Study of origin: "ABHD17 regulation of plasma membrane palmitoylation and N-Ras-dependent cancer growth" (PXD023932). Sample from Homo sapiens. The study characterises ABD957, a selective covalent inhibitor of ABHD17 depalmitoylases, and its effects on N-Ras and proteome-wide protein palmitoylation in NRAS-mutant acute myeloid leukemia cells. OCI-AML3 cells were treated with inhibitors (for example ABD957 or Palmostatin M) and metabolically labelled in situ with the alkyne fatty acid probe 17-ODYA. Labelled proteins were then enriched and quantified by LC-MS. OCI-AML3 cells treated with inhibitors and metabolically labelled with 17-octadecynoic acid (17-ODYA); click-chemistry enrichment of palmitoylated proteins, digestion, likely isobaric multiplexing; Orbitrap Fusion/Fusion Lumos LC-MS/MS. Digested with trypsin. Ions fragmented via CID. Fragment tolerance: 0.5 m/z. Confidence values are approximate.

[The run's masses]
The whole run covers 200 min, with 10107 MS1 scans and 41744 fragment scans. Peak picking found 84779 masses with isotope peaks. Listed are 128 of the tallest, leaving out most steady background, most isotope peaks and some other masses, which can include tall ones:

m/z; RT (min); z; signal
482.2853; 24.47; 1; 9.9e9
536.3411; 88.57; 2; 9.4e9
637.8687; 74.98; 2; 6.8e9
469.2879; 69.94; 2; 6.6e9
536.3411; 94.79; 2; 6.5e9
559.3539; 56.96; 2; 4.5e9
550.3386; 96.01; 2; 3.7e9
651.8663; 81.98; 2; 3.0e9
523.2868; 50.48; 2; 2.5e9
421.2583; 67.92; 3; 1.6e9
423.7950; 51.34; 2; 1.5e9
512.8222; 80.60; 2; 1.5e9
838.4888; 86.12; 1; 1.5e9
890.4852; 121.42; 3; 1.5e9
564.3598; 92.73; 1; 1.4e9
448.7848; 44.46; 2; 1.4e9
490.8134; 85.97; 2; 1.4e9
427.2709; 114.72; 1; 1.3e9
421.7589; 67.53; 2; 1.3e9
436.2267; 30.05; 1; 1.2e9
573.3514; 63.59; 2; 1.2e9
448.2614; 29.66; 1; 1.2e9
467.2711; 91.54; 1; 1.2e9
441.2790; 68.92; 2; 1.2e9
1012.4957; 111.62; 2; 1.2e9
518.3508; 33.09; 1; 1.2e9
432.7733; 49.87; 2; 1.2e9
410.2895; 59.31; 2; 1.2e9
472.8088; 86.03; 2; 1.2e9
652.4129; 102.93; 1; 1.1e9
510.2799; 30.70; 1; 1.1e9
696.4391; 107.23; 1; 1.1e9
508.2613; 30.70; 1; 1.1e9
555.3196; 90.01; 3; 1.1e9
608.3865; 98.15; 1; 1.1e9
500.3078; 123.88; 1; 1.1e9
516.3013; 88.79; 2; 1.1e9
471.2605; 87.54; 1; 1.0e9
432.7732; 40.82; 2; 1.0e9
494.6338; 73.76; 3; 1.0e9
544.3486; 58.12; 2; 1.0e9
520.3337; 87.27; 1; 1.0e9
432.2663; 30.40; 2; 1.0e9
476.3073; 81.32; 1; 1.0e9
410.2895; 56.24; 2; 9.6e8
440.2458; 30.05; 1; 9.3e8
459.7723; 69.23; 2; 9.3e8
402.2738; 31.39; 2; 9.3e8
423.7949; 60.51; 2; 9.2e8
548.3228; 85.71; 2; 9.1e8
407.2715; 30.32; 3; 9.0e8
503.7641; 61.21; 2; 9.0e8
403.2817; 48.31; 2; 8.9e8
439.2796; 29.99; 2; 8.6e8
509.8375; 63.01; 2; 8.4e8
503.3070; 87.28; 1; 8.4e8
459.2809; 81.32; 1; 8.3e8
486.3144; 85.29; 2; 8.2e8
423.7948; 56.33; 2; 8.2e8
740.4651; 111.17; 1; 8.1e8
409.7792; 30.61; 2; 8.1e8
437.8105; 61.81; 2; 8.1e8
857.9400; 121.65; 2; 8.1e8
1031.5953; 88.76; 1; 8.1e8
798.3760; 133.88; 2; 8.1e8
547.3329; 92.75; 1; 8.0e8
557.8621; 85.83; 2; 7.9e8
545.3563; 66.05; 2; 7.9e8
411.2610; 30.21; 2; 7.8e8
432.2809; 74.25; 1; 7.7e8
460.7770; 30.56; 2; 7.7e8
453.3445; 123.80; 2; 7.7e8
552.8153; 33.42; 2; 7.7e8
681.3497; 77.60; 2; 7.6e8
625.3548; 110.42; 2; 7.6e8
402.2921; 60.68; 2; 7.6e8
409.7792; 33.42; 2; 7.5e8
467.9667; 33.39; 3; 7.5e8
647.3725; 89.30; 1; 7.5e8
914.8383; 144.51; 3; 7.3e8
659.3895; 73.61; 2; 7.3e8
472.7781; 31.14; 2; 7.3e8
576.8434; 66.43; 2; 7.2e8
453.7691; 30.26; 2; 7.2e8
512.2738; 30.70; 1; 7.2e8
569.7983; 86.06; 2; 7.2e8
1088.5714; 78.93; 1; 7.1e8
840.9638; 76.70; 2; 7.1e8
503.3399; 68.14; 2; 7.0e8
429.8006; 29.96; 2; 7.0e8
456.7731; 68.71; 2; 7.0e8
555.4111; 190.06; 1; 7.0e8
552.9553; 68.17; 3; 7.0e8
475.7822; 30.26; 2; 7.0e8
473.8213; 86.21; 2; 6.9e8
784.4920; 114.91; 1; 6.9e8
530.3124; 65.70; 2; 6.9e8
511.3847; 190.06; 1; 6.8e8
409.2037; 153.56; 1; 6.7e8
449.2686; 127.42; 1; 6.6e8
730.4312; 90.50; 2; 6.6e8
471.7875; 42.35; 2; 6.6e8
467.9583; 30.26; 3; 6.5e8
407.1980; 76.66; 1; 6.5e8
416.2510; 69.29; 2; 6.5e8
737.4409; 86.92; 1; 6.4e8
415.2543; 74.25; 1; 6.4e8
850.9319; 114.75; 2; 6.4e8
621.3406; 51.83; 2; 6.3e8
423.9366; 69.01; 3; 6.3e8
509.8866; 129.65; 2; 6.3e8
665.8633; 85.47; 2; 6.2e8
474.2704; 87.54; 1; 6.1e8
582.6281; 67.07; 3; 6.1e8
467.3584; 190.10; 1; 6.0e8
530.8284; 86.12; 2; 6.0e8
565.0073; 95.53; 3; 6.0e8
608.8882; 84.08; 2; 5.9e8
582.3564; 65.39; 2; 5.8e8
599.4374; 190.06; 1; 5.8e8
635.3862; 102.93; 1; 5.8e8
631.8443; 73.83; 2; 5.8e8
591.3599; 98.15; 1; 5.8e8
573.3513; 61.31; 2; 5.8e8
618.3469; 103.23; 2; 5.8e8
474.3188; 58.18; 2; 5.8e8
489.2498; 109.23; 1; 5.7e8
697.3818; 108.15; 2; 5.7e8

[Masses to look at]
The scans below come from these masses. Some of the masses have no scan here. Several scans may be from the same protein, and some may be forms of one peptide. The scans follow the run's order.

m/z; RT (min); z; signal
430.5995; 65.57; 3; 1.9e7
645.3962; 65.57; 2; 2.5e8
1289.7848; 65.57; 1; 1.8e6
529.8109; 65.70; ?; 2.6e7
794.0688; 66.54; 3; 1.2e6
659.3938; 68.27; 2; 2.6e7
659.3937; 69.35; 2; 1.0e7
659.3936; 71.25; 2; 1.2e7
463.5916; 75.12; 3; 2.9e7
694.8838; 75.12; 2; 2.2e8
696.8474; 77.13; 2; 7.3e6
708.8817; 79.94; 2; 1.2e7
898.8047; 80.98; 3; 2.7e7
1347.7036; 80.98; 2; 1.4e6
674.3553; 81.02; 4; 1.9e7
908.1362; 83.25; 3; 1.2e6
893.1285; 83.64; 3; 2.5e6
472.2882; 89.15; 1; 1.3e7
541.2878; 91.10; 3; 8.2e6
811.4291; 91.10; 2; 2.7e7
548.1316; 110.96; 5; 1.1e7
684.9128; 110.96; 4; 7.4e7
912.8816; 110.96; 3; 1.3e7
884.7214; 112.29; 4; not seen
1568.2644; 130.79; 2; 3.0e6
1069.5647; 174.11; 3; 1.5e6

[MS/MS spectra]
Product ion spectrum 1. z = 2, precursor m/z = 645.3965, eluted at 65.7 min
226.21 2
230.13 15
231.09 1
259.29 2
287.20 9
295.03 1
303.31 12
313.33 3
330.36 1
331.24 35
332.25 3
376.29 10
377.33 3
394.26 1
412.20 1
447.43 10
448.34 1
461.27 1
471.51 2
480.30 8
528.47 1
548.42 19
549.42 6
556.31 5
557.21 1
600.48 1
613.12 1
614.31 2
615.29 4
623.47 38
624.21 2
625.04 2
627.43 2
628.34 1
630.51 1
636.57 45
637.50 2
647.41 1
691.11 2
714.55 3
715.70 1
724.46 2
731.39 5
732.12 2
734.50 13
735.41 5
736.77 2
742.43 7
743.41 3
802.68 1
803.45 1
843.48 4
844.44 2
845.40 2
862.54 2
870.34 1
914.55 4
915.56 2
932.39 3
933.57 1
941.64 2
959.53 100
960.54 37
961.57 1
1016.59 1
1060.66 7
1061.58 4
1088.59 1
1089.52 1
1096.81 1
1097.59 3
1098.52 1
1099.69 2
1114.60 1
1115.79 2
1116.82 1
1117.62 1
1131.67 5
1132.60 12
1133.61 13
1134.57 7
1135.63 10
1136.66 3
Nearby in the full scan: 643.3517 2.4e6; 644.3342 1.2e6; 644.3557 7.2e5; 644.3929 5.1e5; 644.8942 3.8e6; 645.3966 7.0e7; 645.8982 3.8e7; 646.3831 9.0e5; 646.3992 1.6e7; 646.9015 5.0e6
Top candidate: [TMT6plex]-TPQSVTAK[TMT6plex], probability 99%
From: Protein LYRIC (MTDH, Q86UE4)
Ion assignments: 303.31 a(1); 331.24 b(1); 376.29 y(1); 377.33 y(1) isotope; 447.43 y(2); 448.34 y(2) isotope; 480.30 y(7)++; 548.42 y(3); 549.42 y(3) isotope; 556.31 b(3); 557.21 b(3) isotope; 636.57 precursor-H2O++; 714.55 a(5); 724.46 b(5)-H2O; 734.50 y(5); 735.41 y(5) isotope; 742.43 b(5); 743.41 b(5) isotope; 843.48 b(6); 914.55 b(7); 915.56 b(7) isotope; 959.53 y(7); 960.54 y(7) isotope

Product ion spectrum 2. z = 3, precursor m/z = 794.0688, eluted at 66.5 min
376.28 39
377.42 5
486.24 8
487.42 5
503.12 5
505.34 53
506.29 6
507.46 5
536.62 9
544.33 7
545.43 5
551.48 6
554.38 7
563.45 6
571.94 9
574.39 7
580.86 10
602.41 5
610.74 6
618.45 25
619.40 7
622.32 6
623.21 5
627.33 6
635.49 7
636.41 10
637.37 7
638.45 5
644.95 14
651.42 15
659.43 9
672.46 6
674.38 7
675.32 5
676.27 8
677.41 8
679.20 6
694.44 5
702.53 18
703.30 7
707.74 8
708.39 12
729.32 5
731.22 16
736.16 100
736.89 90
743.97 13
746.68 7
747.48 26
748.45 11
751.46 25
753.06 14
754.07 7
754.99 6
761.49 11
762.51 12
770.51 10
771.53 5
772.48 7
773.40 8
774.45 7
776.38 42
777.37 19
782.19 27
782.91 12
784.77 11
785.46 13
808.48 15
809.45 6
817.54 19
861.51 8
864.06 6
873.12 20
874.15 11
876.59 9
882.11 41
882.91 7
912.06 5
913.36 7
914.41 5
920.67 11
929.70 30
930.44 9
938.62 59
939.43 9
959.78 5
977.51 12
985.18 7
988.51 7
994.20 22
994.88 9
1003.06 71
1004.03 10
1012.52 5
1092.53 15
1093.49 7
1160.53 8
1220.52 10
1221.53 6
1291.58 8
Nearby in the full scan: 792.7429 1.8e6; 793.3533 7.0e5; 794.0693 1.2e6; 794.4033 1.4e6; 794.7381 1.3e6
Top candidate: K[TMT6plex]QGEDNSTAQDTEELEK[TMT6plex], probability 85%; [TMT6plex]-KQGEDNSTAQDTEELEK[TMT6plex], probability 15%
From: Protein LYRIC (MTDH, Q86UE4)
Ion assignments (first sequence): 376.28 y(1); 377.42 y(1) isotope; 505.34 y(2); 506.29 y(2) isotope; 571.94 b(9)-H2O++; 580.86 b(9)++; 618.45 y(3); 619.40 y(3) isotope; 644.95 b(10)++; 672.46 b(4); 702.53 b(11)++; 743.97 b(12)-H2O++; 747.48 y(4); 748.45 y(4) isotope; 753.06 b(12)++; 808.48 b(13)-H2O++; 817.54 b(13)++; 873.12 b(14)-H2O++; 876.59 y(5); 882.11 b(14)++; 929.70 b(15)-H2O++; 938.62 b(15)++; 977.51 y(6); 988.51 b(7); 994.20 b(16)-H2O++; 1003.06 b(16)++; 1092.53 y(7); 1093.49 y(7) isotope; 1160.53 b(9); 1220.52 y(8); 1221.53 y(8) isotope; 1291.58 y(9)

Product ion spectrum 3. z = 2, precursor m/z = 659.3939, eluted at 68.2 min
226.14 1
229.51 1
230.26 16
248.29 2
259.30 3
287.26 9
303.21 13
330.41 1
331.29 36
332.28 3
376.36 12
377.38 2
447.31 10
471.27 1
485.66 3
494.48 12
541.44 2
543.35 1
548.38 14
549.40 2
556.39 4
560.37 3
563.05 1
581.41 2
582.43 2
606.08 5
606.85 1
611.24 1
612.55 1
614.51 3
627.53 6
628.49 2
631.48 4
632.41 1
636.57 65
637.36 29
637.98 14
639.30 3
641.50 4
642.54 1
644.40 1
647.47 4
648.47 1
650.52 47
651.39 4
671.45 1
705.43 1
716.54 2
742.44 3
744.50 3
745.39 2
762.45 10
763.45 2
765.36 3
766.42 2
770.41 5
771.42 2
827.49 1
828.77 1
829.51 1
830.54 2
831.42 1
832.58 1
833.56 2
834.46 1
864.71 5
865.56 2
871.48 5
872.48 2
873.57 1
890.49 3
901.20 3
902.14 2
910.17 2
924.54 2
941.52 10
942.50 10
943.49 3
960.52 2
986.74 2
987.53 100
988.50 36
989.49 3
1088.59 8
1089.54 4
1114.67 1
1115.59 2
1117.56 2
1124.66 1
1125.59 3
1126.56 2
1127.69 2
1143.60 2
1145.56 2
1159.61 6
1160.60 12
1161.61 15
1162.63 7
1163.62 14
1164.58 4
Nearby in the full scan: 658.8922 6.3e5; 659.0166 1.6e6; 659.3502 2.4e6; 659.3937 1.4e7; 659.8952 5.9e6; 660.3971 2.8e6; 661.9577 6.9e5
Against scan 1, this peptide measures about 27.99 Da heavier. The peaks in common include scan 1's b(1), b(3), y(1), y(2) and y(3). Shifted by that mass, divided by the ion's charge: scan 1's b(5) to 770.41, b(6) to 871.48, y(5) to 762.45, y(7) to 987.53, y(7)++ to 494.48.
Top candidate: [TMT6plex]-TPQS[Formyl]VTAK[TMT6plex], probability 90%
From: Protein LYRIC (MTDH, Q86UE4)
Ion assignments: 303.21 a(1); 331.29 b(1); 376.36 y(1); 377.38 y(1) isotope; 447.31 y(2); 494.48 y(7)++; 548.38 y(3); 549.40 y(3) isotope; 556.39 b(3); 647.47 y(4); 648.47 y(4) isotope; 650.52 precursor-H2O++; 742.44 a(5); 744.50 y(5)-H2O; 762.45 y(5); 763.45 y(5) isotope; 770.41 b(5); 771.42 b(5) isotope; 871.48 b(6); 890.49 y(6); 924.54 b(7)-H2O; 987.53 y(7); 988.50 y(7) isotope

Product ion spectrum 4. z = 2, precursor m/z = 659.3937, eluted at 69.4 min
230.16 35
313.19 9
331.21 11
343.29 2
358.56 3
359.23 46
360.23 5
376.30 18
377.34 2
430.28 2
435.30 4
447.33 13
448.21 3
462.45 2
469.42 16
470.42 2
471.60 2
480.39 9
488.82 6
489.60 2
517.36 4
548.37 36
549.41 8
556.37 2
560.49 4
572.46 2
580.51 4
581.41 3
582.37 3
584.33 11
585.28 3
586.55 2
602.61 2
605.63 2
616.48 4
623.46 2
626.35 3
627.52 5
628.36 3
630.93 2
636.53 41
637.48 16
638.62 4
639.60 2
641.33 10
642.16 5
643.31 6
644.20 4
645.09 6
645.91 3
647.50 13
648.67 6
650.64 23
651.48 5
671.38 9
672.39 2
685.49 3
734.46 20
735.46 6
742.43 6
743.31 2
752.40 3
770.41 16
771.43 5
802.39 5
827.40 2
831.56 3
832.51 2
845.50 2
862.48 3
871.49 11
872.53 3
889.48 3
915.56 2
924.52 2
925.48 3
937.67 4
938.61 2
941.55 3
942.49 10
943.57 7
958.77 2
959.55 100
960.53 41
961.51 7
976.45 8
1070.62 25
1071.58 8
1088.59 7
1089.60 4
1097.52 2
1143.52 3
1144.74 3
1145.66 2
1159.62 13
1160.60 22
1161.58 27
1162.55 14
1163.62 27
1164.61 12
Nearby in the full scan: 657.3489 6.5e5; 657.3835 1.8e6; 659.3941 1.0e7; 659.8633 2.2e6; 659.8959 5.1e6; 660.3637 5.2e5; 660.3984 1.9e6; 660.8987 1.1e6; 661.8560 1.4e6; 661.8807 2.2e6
The same precursor as scan 3. A modification may sit on another residue here, which would move the fragments between the two sites. Shared peaks include that scan's b(5), b(6), y(1), y(2), y(3) and y(4).
Top candidate: [TMT6plex]-T[Formyl]PQSVTAK[TMT6plex], probability 90%
From: Protein LYRIC (MTDH, Q86UE4)
Ion assignments: 331.21 a(1); 359.23 b(1); 360.23 b(1) isotope; 376.30 y(1); 377.34 y(1) isotope; 430.28 y(2)-NH3; 447.33 y(2); 448.21 y(2) isotope; 480.39 y(7)++; 548.37 y(3); 549.41 y(3) isotope; 556.37 a(3); 584.33 b(3); 585.28 b(3) isotope; 647.50 y(4); 648.67 y(4) isotope; 650.64 precursor-H2O++; 671.38 b(4); 672.39 b(4) isotope; 734.46 y(5); 735.46 y(5) isotope; 742.43 a(5); 752.40 b(5)-H2O; 770.41 b(5); 771.43 b(5) isotope; 845.50 y(6)-NH3; 862.48 y(6); 871.49 b(6); 872.53 b(6) isotope; 924.52 b(7)-H2O; 925.48 b(7)-NH3; 941.55 y(7)-H2O; 942.49 b(7); 943.57 b(7) isotope; 959.55 y(7); 960.53 y(7) isotope

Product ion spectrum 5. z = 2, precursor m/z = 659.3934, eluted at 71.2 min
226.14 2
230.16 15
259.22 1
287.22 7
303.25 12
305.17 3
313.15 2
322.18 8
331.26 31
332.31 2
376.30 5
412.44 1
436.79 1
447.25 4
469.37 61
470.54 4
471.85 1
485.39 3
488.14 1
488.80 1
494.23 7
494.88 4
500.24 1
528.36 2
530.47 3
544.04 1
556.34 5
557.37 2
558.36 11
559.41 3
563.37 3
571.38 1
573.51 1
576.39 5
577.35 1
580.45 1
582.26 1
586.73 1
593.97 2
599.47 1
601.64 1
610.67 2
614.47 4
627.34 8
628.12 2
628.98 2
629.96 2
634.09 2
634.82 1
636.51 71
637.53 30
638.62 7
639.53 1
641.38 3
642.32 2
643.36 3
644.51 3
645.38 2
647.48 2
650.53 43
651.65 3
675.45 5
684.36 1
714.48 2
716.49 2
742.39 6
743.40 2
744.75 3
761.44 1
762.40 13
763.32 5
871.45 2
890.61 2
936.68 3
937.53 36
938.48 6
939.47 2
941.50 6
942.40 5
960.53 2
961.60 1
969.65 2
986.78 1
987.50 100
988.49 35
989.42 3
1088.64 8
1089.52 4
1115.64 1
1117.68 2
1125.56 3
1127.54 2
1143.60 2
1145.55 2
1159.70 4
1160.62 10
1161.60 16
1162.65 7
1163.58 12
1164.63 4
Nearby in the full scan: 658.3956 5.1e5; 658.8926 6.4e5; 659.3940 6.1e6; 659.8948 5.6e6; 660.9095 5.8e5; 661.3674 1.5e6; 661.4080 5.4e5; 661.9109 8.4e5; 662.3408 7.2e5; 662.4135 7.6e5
The same precursor as scan 4, but 2 min later. A modification may sit on another residue here, which would move the fragments between the two sites. Recurring here: scan 4's b(6), y(1) and y(2).
Top candidate: [TMT6plex]-TPQSVT[Formyl]AK[TMT6plex], probability 90%
From: Protein LYRIC (MTDH, Q86UE4)
Ion assignments: 303.25 a(1); 331.26 b(1); 376.30 y(1); 447.25 y(2); 556.34 b(3); 557.37 b(3) isotope; 558.36 y(3)-H2O; 576.39 y(3); 577.35 y(3) isotope; 643.36 b(4); 650.53 precursor-H2O++; 675.45 y(4); 742.39 b(5); 743.40 b(5) isotope; 762.40 y(5); 763.32 y(5) isotope; 871.45 b(6); 890.61 y(6); 987.50 y(7); 988.49 y(7) isotope

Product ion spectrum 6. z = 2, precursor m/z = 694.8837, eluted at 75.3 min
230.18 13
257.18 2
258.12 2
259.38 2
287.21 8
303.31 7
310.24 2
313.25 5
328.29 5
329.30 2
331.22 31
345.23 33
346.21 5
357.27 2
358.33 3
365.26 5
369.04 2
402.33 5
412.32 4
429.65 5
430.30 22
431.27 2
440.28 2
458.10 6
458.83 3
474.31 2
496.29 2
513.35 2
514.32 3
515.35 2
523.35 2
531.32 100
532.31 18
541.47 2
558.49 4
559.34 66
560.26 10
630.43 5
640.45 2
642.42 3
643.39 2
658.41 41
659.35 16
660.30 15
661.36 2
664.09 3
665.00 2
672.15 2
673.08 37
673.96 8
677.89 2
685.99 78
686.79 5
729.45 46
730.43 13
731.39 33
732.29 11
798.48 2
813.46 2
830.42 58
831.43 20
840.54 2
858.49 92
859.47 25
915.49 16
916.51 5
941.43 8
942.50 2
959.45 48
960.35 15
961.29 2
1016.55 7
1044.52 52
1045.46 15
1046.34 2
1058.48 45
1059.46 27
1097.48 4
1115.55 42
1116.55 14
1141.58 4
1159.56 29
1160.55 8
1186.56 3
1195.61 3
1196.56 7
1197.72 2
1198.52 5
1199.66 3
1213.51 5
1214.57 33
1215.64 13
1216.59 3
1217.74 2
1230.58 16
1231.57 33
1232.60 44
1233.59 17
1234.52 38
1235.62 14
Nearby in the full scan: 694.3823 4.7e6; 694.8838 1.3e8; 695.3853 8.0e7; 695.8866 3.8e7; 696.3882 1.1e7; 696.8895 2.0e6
Top candidate: [TMT6plex]-TVEVAEGEAVR, probability 99%
From: Protein LYRIC (MTDH, Q86UE4)
Ion assignments: 303.31 a(1); 328.29 y(3)-NH3; 331.22 b(1); 345.23 y(3); 402.33 a(2); 412.32 b(2)-H2O; 430.30 b(2); 431.27 b(2) isotope; 474.31 y(4); 514.32 y(5)-NH3; 531.32 y(5); 532.31 y(5) isotope; 541.47 b(3)-H2O; 559.34 b(3); 560.26 b(3) isotope; 630.43 a(4); 642.42 y(6)-H2O; 658.41 b(4); 659.35 b(4) isotope; 660.30 y(6); 661.36 y(6) isotope; 685.99 precursor-H2O++; 729.45 b(5); 730.43 b(5) isotope; 731.39 y(7); 732.29 y(7) isotope; 830.42 y(8); 831.43 y(8) isotope; 840.54 b(6)-H2O; 858.49 b(6); 859.47 b(6) isotope; 915.49 b(7); 916.51 b(7) isotope; 941.43 y(9)-H2O; 959.45 y(9); 960.35 y(9) isotope; 1016.55 a(8); 1044.52 b(8); 1045.46 b(8) isotope; 1058.48 y(10); 1059.46 y(10) isotope; 1097.48 b(9)-H2O; 1115.55 b(9); 1116.55 b(9) isotope; 1196.56 b(10)-H2O; 1197.72 b(10)-H2O isotope; 1214.57 b(10); 1215.64 b(10) isotope

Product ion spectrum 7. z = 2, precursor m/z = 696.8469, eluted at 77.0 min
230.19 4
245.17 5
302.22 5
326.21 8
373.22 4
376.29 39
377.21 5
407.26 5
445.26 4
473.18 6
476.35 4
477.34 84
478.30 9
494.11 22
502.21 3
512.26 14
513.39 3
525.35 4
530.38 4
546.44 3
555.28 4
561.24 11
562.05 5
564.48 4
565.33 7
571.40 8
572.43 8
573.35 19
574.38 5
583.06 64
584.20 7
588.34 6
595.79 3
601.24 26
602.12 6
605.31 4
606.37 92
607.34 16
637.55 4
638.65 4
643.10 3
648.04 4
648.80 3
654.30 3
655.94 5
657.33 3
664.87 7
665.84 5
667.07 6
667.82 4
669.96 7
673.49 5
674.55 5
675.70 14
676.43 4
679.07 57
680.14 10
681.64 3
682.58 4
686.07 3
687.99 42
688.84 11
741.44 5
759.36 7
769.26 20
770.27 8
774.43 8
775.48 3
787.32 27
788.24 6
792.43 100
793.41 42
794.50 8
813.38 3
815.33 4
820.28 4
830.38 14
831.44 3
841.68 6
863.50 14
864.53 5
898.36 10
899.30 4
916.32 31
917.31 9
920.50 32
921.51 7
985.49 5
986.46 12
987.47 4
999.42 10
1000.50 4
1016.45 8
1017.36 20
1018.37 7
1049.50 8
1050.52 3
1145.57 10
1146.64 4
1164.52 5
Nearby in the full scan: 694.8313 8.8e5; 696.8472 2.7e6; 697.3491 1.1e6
Top candidate: EVDEGAWETK[TMT6plex], probability 99%
From: Protein LYRIC (MTDH, Q86UE4)
Ion assignments: 326.21 b(3)-H2O; 376.29 y(1); 377.21 y(1) isotope; 445.26 a(4); 473.18 b(4); 477.34 y(2); 478.30 y(2) isotope; 502.21 a(5); 512.26 b(5)-H2O; 513.39 b(5)-H2O isotope; 583.06 y(8)++; 588.34 y(3)-H2O; 601.24 b(6); 602.12 b(6) isotope; 606.37 y(3); 607.34 y(3) isotope; 687.99 precursor-H2O++; 759.36 a(7); 769.26 b(7)-H2O; 770.27 b(7)-H2O isotope; 774.43 y(4)-H2O; 787.32 b(7); 788.24 b(7) isotope; 792.43 y(4); 793.41 y(4) isotope; 863.50 y(5); 864.53 y(5) isotope; 898.36 b(8)-H2O; 899.30 b(8)-H2O isotope; 916.32 b(8); 917.31 b(8) isotope; 920.50 y(6); 921.51 y(6) isotope; 999.42 b(9)-H2O; 1000.50 b(9)-H2O isotope; 1017.36 b(9); 1018.37 b(9) isotope; 1049.50 y(7); 1050.52 y(7) isotope; 1164.52 y(8)

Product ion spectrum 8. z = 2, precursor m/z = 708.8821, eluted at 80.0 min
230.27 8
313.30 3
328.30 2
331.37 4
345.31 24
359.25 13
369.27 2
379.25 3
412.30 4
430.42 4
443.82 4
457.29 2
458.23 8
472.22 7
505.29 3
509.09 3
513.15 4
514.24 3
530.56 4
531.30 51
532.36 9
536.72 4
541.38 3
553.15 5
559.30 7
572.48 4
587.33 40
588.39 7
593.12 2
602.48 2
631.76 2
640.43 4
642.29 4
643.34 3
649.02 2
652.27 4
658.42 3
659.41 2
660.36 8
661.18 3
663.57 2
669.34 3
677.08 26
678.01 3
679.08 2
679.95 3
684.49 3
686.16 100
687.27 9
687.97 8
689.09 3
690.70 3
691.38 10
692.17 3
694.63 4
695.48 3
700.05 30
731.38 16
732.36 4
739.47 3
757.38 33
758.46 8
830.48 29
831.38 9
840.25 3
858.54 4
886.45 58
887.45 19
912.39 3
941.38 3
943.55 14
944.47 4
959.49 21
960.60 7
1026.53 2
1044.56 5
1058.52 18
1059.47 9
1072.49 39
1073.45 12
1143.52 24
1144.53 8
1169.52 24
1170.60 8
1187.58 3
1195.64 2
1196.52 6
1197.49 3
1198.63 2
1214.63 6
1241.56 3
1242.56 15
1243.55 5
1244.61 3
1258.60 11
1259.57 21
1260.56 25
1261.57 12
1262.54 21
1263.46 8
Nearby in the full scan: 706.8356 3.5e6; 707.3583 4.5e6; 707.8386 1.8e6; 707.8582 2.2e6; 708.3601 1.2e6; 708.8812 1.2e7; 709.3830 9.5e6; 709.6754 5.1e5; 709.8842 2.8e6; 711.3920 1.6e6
Against scan 6, the neutral mass is about 28.00 Da heavier. Recurring here: that scan's y(3), y(5), y(6), y(7), y(8), y(9) and y(10). Moved by the same mass: scan 6's b(1) to 359.25, b(2) to 458.23, b(3) to 587.33, b(5) to 757.38, b(6) to 886.45.
Top candidate: [TMT6plex]-T[Formyl]VEVAEGEAVR, probability 90%
From: Protein LYRIC (MTDH, Q86UE4)
Ion assignments: 328.30 y(3)-NH3; 345.31 y(3); 359.25 b(1); 457.29 y(4)-NH3; 458.23 b(2); 531.30 y(5); 532.36 y(5) isotope; 559.30 a(3); 587.33 b(3); 588.39 b(3) isotope; 642.29 y(6)-H2O; 658.42 a(4); 660.36 y(6); 661.18 y(6) isotope; 700.05 precursor-H2O++; 731.38 y(7); 732.36 y(7) isotope; 739.47 b(5)-H2O; 757.38 b(5); 758.46 b(5) isotope; 830.48 y(8); 831.38 y(8) isotope; 886.45 b(6); 887.45 b(6) isotope; 941.38 y(9)-H2O; 943.55 b(7); 944.47 b(7) isotope; 959.49 y(9); 960.60 y(9) isotope; 1044.56 a(8); 1058.52 y(10); 1059.47 y(10) isotope; 1072.49 b(8); 1073.45 b(8) isotope; 1143.52 b(9); 1144.53 b(9) isotope; 1214.63 a(10); 1242.56 b(10); 1243.55 b(10) isotope

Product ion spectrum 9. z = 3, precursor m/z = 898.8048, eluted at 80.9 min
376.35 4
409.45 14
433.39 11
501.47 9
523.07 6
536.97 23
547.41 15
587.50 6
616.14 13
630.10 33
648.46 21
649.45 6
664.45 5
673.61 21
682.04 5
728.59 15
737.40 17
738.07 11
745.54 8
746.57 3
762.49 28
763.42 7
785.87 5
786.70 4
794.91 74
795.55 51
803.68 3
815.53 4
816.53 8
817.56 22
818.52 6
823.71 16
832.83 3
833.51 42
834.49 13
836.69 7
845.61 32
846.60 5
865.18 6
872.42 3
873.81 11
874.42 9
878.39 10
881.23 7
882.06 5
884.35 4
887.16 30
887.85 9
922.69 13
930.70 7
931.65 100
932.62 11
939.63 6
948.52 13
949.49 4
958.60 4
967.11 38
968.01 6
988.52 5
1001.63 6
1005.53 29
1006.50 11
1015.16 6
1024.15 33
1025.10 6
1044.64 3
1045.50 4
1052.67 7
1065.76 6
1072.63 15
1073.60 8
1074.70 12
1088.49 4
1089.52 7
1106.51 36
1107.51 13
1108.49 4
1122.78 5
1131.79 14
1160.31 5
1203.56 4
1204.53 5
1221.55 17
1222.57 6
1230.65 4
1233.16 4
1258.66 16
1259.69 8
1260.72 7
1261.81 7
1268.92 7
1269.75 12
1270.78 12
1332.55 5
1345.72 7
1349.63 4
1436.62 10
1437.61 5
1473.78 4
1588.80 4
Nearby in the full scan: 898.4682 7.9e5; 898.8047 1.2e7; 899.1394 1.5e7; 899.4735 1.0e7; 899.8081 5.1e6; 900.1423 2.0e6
Top candidate: [TMT6plex]-K[TMT6plex]TEPSAWSQDTGDANTNGK[TMT6plex], probability 99%
From: Protein LYRIC (MTDH, Q86UE4)
Ion assignments: 376.35 y(1); 409.45 b(3)++; 433.39 y(2); 501.47 b(5)++; 536.97 b(6)++; 547.41 y(3); 587.50 b(1); 630.10 b(7)++; 648.46 y(4); 649.45 y(4) isotope; 673.61 b(8)++; 728.59 b(9)-H2O++; 737.40 b(9)++; 762.49 y(5); 763.42 y(5) isotope; 794.91 b(10)++; 815.53 y(6)-H2O; 817.56 b(3); 818.52 b(3) isotope; 833.51 y(6); 834.49 y(6) isotope; 845.61 b(11)++; 873.81 b(12)++; 922.69 b(13)-H2O++; 931.65 b(13)++; 939.63 y(16)++; 948.52 y(7); 949.49 y(7) isotope; 967.11 b(14)++; 988.52 y(8)-NH3; 1001.63 b(5); 1005.53 y(8); 1006.50 y(8) isotope; 1024.15 b(15)++; 1044.64 a(6); 1072.63 b(6); 1073.60 b(6) isotope; 1074.70 b(16)++; 1089.52 y(9)-NH3; 1106.51 y(9); 1107.51 y(9) isotope; 1131.79 b(17)++; 1160.31 b(18)++; 1203.56 y(10)-H2O; 1221.55 y(10); 1222.57 y(10) isotope; 1258.66 b(7); 1259.69 b(7) isotope; 1345.72 b(8); 1349.63 y(11); 1436.62 y(12); 1437.61 y(12) isotope; 1473.78 b(9); 1588.80 b(10)

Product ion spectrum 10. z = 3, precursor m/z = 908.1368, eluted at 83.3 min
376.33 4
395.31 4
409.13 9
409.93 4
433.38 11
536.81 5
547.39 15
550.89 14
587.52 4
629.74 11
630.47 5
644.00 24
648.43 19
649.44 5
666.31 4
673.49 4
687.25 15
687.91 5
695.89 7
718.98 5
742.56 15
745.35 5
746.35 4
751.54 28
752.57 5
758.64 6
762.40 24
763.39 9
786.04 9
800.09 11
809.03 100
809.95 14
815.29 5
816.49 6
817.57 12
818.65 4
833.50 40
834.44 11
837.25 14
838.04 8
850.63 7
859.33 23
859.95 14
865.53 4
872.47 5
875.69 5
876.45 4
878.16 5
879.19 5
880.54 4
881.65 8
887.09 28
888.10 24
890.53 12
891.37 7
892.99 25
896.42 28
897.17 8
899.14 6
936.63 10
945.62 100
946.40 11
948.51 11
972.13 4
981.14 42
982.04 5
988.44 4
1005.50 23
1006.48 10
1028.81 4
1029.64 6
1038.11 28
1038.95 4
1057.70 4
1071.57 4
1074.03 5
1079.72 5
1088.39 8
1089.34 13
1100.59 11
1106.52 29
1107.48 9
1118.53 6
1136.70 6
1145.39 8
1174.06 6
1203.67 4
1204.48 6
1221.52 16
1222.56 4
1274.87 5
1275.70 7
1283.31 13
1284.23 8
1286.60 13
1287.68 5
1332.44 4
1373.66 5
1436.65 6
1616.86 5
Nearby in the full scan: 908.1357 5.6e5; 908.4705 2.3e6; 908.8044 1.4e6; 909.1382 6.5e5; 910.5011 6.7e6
Against scan 9, the neutral mass is about 28.00 Da heavier. Recurring here: scan 9's y(4), y(5), y(6), y(7), y(8), y(9), y(10) and y(12). Shifted by that mass, divided by the ion's charge: that scan's b(5) to 1029.64, b(6) to 1100.59, b(6)++ to 550.89, b(7) to 1286.60, b(7)++ to 644.00.
Top candidate: [TMT6plex]-K[TMT6plex]TEPS[Formyl]AWSQDTGDANTNGK[TMT6plex], probability 80%; [TMT6plex]-K[TMT6plex]T[Formyl]EPSAWSQDTGDANTNGK[TMT6plex], probability 5%
From: Protein LYRIC (MTDH, Q86UE4)
Ion assignments (first sequence): 376.33 y(1); 433.38 y(2); 547.39 y(3); 550.89 b(6)++; 587.52 b(1); 644.00 b(7)++; 648.43 y(4); 649.44 y(4) isotope; 718.98 y(12)++; 742.56 b(9)-H2O++; 745.35 y(5)-NH3; 751.54 b(9)++; 762.40 y(5); 763.39 y(5) isotope; 800.09 b(10)-H2O++; 809.03 b(10)++; 816.49 y(6)-NH3; 817.57 b(3); 818.65 b(3) isotope; 833.50 y(6); 834.44 y(6) isotope; 859.33 b(11)++; 936.63 b(13)-H2O++; 945.62 b(13)++; 948.51 y(7); 981.14 b(14)++; 988.44 y(8)-NH3; 1005.50 y(8); 1006.48 y(8) isotope; 1029.64 b(5); 1038.11 b(15)++; 1088.39 b(16)++; 1100.59 b(6); 1106.52 y(9); 1107.48 y(9) isotope; 1145.39 b(17)++; 1174.06 b(18)++; 1221.52 y(10); 1222.56 y(10) isotope; 1286.60 b(7); 1287.68 b(7) isotope; 1373.66 b(8); 1436.65 y(12); 1616.86 b(10)

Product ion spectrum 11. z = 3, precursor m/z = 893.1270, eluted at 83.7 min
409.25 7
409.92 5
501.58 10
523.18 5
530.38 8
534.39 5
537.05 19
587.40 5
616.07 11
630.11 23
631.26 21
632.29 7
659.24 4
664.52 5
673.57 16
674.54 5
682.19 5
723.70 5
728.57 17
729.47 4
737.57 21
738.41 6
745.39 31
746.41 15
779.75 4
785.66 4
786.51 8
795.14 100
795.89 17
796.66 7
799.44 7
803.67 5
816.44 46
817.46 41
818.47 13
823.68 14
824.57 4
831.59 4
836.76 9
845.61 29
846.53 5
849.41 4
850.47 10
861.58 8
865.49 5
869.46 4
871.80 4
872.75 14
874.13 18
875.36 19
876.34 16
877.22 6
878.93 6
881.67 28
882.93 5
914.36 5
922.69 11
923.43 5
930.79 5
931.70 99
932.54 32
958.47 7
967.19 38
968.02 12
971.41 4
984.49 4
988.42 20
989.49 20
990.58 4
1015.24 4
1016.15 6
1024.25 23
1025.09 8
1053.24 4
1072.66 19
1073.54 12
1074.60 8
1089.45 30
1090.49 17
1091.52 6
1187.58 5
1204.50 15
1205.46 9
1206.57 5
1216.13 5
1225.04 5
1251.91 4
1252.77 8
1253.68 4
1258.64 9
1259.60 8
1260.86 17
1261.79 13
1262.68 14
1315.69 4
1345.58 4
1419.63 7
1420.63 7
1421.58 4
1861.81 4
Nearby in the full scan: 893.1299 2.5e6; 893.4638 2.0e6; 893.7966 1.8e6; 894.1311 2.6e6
Relative to scan 9, this peptide measures about 17.03 Da lighter. The peaks in common include that scan's b(8)++, b(9)++, b(10)++, b(11)++, b(12)++, b(13)++, b(14)++ and b(15)++. Shifted by that mass: that scan's y(3) to 530.38, y(5) to 745.39, y(6) to 816.44, y(8) to 988.42, y(9) to 1089.45.
Top candidate: [TMT6plex]-K[TMT6plex]TEPSAWSQDTGDANTN[Ammonia-loss]GK[TMT6plex], probability 70%
From: Protein LYRIC (MTDH, Q86UE4), if the peptide is right
Ion assignments: 501.58 b(5)++; 530.38 y(3); 537.05 b(6)++; 587.40 b(1); 630.11 b(7)++; 673.57 b(8)++; 728.57 b(9)-H2O++; 737.57 b(9)++; 745.39 y(5); 746.41 y(5) isotope; 795.14 b(10)++; 816.44 y(6); 845.61 b(11)++; 874.13 b(12)++; 931.70 b(13)++; 967.19 b(14)++; 971.41 y(8)-NH3; 984.49 b(5)-NH3; 988.42 y(8); 1024.25 b(15)++; 1072.66 b(6); 1073.54 b(6) isotope; 1089.45 y(9); 1090.49 y(9) isotope; 1204.50 y(10); 1205.46 y(10) isotope; 1258.64 b(7); 1259.60 b(7) isotope; 1345.58 b(8); 1419.63 y(12); 1420.63 y(12) isotope; 1861.81 b(13)

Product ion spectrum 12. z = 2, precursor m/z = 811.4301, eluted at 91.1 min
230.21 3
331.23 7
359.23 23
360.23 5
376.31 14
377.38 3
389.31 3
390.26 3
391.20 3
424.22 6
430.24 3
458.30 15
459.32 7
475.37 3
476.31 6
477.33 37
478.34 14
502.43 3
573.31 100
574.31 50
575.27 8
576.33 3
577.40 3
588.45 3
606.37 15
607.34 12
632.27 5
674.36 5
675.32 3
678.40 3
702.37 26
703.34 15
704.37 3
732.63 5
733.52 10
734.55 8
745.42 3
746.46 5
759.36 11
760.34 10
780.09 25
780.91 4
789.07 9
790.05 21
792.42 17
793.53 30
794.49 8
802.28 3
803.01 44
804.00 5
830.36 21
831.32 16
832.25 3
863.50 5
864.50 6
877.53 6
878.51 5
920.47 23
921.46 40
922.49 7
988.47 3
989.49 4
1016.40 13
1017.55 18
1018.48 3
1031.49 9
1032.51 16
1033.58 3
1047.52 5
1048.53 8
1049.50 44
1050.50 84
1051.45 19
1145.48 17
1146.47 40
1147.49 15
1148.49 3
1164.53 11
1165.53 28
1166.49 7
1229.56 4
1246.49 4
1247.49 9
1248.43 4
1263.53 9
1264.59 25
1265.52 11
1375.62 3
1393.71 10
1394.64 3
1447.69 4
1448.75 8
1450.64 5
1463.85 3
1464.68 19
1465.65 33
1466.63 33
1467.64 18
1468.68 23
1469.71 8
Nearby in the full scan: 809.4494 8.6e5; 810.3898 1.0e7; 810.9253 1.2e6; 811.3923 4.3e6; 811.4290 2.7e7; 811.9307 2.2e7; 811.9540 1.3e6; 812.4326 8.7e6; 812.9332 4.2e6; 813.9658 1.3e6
Against scan 7, the neutral mass is about 229.17 Da heavier. Recurring here: that scan's y(1), y(2), y(3), y(4), y(5), y(6), y(7) and y(8). Moved by the same mass: scan 7's b(4) to 702.37, b(6) to 830.36, b(7) to 1016.40, b(8) to 1145.48, b(9) to 1246.49.
Top candidate: [TMT6plex]-EVDEGAWETK[TMT6plex], probability 99%
From: Protein LYRIC (MTDH, Q86UE4)
Ion assignments: 331.23 a(1); 359.23 b(1); 360.23 b(1) isotope; 376.31 y(1); 377.38 y(1) isotope; 430.24 a(2); 458.30 b(2); 477.33 y(2); 478.34 y(2) isotope; 573.31 b(3); 574.31 b(3) isotope; 606.37 y(3); 632.27 y(9)++; 674.36 a(4); 702.37 b(4); 703.34 b(4) isotope; 759.36 b(5); 792.42 y(4); 830.36 b(6); 863.50 y(5); 920.47 y(6); 988.47 a(7); 1016.40 b(7); 1031.49 y(7)-H2O; 1032.51 y(7)-NH3; 1033.58 y(7)-NH3 isotope; 1049.50 y(7); 1145.48 b(8); 1164.53 y(8); 1246.49 b(9); 1263.53 y(9)

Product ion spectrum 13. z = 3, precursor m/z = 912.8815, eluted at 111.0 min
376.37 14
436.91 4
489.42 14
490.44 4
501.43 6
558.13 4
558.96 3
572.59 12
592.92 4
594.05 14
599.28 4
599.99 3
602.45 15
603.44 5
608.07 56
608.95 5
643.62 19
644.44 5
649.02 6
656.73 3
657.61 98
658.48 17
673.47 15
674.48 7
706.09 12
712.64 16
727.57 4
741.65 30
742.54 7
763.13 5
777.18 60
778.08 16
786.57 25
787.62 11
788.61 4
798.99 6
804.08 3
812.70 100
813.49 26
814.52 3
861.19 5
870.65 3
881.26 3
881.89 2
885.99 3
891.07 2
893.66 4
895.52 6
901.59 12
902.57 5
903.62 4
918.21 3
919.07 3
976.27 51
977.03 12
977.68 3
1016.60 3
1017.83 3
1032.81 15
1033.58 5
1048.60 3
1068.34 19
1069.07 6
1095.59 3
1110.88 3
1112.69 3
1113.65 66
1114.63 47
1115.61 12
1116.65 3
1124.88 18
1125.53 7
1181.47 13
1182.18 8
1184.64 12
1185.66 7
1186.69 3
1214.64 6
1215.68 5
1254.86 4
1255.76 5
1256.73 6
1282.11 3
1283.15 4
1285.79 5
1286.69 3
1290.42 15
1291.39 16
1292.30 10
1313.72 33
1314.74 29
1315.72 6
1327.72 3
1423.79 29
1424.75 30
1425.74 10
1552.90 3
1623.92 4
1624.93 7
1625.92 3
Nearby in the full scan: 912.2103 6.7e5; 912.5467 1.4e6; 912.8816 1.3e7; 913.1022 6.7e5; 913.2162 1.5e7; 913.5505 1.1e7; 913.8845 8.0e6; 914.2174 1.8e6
Top candidate: [TMT6plex]-K[TMT6plex]REEAAAVPAAAPDDLALLK[TMT6plex], probability 99%
From: Protein LYRIC (MTDH, Q86UE4)
Ion assignments: 376.37 y(1); 489.42 y(2); 490.44 y(2) isotope; 572.59 b(6)++; 602.45 y(3); 603.44 y(3) isotope; 608.07 b(7)++; 657.61 b(8)++; 673.47 y(4); 674.48 y(4) isotope; 706.09 b(9)++; 712.64 y(12)++ or b(17)+++; 741.65 b(10)++; 777.18 b(11)++; 786.57 y(5); 787.62 y(5) isotope; 812.70 b(12)++; 861.19 b(13)++; 901.59 y(6); 902.57 y(6) isotope; 976.27 b(15)++; 1016.60 y(7); 1032.81 b(16)++; 1068.34 b(17)++; 1113.65 y(8); 1114.63 y(8) isotope; 1124.88 b(18)++; 1181.47 b(19)++; 1184.64 y(9); 1185.66 y(9) isotope; 1214.64 b(7); 1215.68 b(7) isotope; 1255.76 y(10); 1285.79 a(8); 1313.72 b(8); 1314.74 b(8) isotope; 1423.79 y(12); 1424.75 y(12) isotope; 1552.90 b(11); 1623.92 b(12)

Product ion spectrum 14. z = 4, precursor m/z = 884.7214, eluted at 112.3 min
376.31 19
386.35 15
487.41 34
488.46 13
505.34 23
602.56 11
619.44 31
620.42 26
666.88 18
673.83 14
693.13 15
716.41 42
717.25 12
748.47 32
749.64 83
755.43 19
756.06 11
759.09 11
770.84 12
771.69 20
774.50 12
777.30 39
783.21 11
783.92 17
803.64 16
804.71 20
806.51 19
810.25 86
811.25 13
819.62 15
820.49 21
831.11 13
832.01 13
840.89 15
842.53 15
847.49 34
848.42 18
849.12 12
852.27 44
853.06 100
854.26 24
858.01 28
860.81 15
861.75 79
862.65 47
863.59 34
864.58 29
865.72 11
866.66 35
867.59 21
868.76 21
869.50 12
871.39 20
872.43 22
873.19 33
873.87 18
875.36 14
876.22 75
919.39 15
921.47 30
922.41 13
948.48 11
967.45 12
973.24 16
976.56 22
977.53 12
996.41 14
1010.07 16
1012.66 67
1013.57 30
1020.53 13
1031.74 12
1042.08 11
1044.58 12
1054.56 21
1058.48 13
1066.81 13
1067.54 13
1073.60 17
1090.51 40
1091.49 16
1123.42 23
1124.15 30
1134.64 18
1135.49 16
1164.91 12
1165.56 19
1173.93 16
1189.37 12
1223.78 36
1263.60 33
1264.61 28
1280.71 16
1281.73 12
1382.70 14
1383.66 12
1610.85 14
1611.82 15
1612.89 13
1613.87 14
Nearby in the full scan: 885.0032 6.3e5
Top candidate: [TMT6plex]-SGK[TMT6plex]GDSTLQVSSGLNENLTVNGGGWNEK[TMT6plex], probability 99%
From: Protein LYRIC (MTDH, Q86UE4)
Ion assignments: 376.31 y(1); 505.34 y(2); 619.44 y(3); 716.41 b(10)++; 803.64 b(12)++; 832.01 b(13)++; 919.39 y(6); 976.56 y(7); 977.53 y(7) isotope; 1073.60 y(8)-NH3 or b(7)-H2O; 1090.51 y(8); 1091.49 y(8) isotope; 1280.71 b(21)++

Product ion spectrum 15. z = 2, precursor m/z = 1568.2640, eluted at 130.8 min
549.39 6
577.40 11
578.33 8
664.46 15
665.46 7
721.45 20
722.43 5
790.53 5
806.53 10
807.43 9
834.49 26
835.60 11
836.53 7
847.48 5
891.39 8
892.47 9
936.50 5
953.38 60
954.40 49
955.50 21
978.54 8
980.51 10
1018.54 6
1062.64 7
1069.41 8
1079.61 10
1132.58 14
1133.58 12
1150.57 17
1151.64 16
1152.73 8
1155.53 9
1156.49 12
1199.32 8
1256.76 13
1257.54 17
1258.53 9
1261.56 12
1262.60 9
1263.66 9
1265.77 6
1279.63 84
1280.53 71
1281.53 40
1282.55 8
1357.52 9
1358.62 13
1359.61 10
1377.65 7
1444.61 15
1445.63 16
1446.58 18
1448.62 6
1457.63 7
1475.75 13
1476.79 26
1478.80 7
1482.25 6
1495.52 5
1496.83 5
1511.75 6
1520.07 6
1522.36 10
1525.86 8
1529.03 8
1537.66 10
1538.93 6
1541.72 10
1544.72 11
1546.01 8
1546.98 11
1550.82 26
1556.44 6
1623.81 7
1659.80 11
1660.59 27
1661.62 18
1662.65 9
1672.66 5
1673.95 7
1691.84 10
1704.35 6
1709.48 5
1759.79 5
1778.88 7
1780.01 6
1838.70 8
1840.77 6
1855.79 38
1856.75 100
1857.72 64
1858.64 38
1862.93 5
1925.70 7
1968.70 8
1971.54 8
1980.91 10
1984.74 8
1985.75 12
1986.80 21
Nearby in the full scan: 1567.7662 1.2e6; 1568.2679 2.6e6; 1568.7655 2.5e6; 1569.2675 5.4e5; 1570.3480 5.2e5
Top candidate: [TMT6plex]-SIFSGIGSTAEPVSQSTTSDYQWDVSR isolated at M+1, probability 55%; [TMT6plex]-SIFSGIGSTAEPVSQ[Deamidated]STTSDYQWDVSR, probability 40%
From: Protein LYRIC (MTDH, Q86UE4)
Ion assignments (first sequence): 549.39 a(3); 577.40 b(3); 664.46 b(4); 665.46 b(4) isotope; 721.45 b(5); 722.43 b(5) isotope; 790.53 y(6); 806.53 a(6); 834.49 b(6); 835.60 b(6) isotope; 891.39 b(7); 936.50 y(7)-NH3; 953.38 y(7); 978.54 b(8); 1079.61 b(9); 1132.58 b(10)-H2O; 1133.58 b(10)-H2O isotope; 1150.57 b(10); 1155.53 y(9); 1261.56 b(11)-H2O; 1262.60 b(11)-H2O isotope; 1279.63 b(11); 1280.53 b(11) isotope; 1357.52 y(11); 1358.62 b(12)-H2O; 1359.61 b(12)-H2O isotope; 1444.61 y(12); 1445.63 y(12) isotope; 1475.75 b(13); 1544.72 b(14)-H2O; 1659.80 y(14); 1673.95 b(15)-NH3; 1759.79 b(16)-H2O; 1838.70 y(16)-NH3; 1855.79 y(16); 1984.74 y(17)

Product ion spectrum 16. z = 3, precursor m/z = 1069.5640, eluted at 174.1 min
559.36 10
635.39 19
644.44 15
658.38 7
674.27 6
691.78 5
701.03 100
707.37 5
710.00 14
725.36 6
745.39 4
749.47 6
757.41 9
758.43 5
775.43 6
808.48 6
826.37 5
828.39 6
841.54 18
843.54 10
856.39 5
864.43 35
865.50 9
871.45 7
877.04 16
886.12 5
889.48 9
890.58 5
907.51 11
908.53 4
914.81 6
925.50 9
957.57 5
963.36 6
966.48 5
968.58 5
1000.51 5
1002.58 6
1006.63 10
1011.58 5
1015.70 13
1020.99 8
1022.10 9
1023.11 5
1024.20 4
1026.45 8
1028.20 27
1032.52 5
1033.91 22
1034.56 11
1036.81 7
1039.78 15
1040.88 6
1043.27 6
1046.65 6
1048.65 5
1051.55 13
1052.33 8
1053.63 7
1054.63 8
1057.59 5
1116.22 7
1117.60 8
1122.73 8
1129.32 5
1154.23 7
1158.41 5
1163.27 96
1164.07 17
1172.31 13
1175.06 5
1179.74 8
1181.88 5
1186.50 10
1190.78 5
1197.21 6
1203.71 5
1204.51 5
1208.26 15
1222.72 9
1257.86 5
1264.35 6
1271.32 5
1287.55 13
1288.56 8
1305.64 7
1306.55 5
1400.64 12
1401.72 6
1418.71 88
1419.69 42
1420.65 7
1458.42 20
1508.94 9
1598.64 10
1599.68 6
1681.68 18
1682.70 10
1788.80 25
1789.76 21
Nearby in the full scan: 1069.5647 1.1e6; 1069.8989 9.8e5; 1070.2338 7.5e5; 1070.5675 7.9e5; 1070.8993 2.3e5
Top candidate: [TMT6plex]-VLTDSGSLDSTIPGIENTITVTTEQLTTA, probability 90%
From: Protein LYRIC (MTDH, Q86UE4)
Ion assignments: 559.36 b(9)++; 658.38 b(4); 710.00 b(12)++; 843.54 b(15)++; 864.43 y(8); 865.50 y(8) isotope; 871.45 b(7)-H2O; 889.48 b(7); 890.58 b(7) isotope; 963.36 y(9); 1002.58 b(8); 1006.63 b(18)-H2O++; 1015.70 b(18)++; 1117.60 b(9); 1122.73 b(20)++; 1163.27 b(21)-H2O++; 1172.31 b(21)++; 1186.50 b(10)-H2O; 1222.72 b(22)++; 1287.55 b(11)-H2O; 1288.56 b(11)-H2O isotope; 1305.64 b(11); 1306.55 b(11) isotope; 1400.64 b(12)-H2O; 1418.71 b(12); 1419.69 b(12) isotope; 1458.42 b(26)++; 1508.94 b(27)++; 1788.80 y(17); 1789.76 y(17) isotope

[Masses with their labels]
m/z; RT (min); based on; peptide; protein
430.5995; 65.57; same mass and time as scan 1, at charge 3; [TMT6plex]-TPQSVTAK[TMT6plex]; MTDH
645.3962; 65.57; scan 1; [TMT6plex]-TPQSVTAK[TMT6plex]; MTDH
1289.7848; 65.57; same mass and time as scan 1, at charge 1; [TMT6plex]-TPQSVTAK[TMT6plex]; MTDH
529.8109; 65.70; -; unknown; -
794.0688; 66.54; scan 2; K[TMT6plex]QGEDNSTAQDTEELEK[TMT6plex] (site uncertain); MTDH
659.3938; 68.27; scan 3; [TMT6plex]-TPQS[Formyl]VTAK[TMT6plex]; MTDH
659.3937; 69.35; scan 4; [TMT6plex]-T[Formyl]PQSVTAK[TMT6plex]; MTDH
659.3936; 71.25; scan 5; [TMT6plex]-TPQSVT[Formyl]AK[TMT6plex]; MTDH
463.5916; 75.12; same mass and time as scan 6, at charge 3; [TMT6plex]-TVEVAEGEAVR; MTDH
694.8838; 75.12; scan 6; [TMT6plex]-TVEVAEGEAVR; MTDH
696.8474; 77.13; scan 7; EVDEGAWETK[TMT6plex]; MTDH
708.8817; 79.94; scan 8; [TMT6plex]-T[Formyl]VEVAEGEAVR; MTDH
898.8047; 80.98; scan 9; [TMT6plex]-K[TMT6plex]TEPSAWSQDTGDANTNGK[TMT6plex]; MTDH
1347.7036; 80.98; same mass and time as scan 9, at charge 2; [TMT6plex]-K[TMT6plex]TEPSAWSQDTGDANTNGK[TMT6plex]; MTDH
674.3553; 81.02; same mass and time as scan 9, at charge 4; [TMT6plex]-K[TMT6plex]TEPSAWSQDTGDANTNGK[TMT6plex]; MTDH
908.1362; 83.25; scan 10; [TMT6plex]-K[TMT6plex]TEPS[Formyl]AWSQDTGDANTNGK[TMT6plex] (site uncertain); MTDH
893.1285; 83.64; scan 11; [TMT6plex]-K[TMT6plex]TEPSAWSQDTGDANTN[Ammonia-loss]GK[TMT6plex] (uncertain); MTDH, if the peptide is right
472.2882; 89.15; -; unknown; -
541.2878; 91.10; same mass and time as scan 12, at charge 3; [TMT6plex]-EVDEGAWETK[TMT6plex]; MTDH
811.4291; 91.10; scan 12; [TMT6plex]-EVDEGAWETK[TMT6plex]; MTDH
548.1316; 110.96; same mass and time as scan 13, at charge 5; [TMT6plex]-K[TMT6plex]REEAAAVPAAAPDDLALLK[TMT6plex]; MTDH
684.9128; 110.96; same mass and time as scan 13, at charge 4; [TMT6plex]-K[TMT6plex]REEAAAVPAAAPDDLALLK[TMT6plex]; MTDH
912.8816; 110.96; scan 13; [TMT6plex]-K[TMT6plex]REEAAAVPAAAPDDLALLK[TMT6plex]; MTDH
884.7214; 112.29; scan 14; [TMT6plex]-SGK[TMT6plex]GDSTLQVSSGLNENLTVNGGGWNEK[TMT6plex]; MTDH
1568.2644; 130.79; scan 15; [TMT6plex]-SIFSGIGSTAEPVSQSTTSDYQWDVSR isolated at M+1 (uncertain); MTDH
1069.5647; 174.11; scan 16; [TMT6plex]-VLTDSGSLDSTIPGIENTITVTTEQLTTA; MTDH

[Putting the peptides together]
- Scans 1, 2, 3, 4, 5, 6, 7, 8, 9, 10, 12, 13, 14, 15 and 16: 9 peptides of Protein LYRIC (MTDH, Q86UE4). These scans cover residues 88-107, 132-150, 186-195, 210-238, 262-289, 316-334, 344-370 and 451-467 of its 582 residues. Scan 11 may belong here too.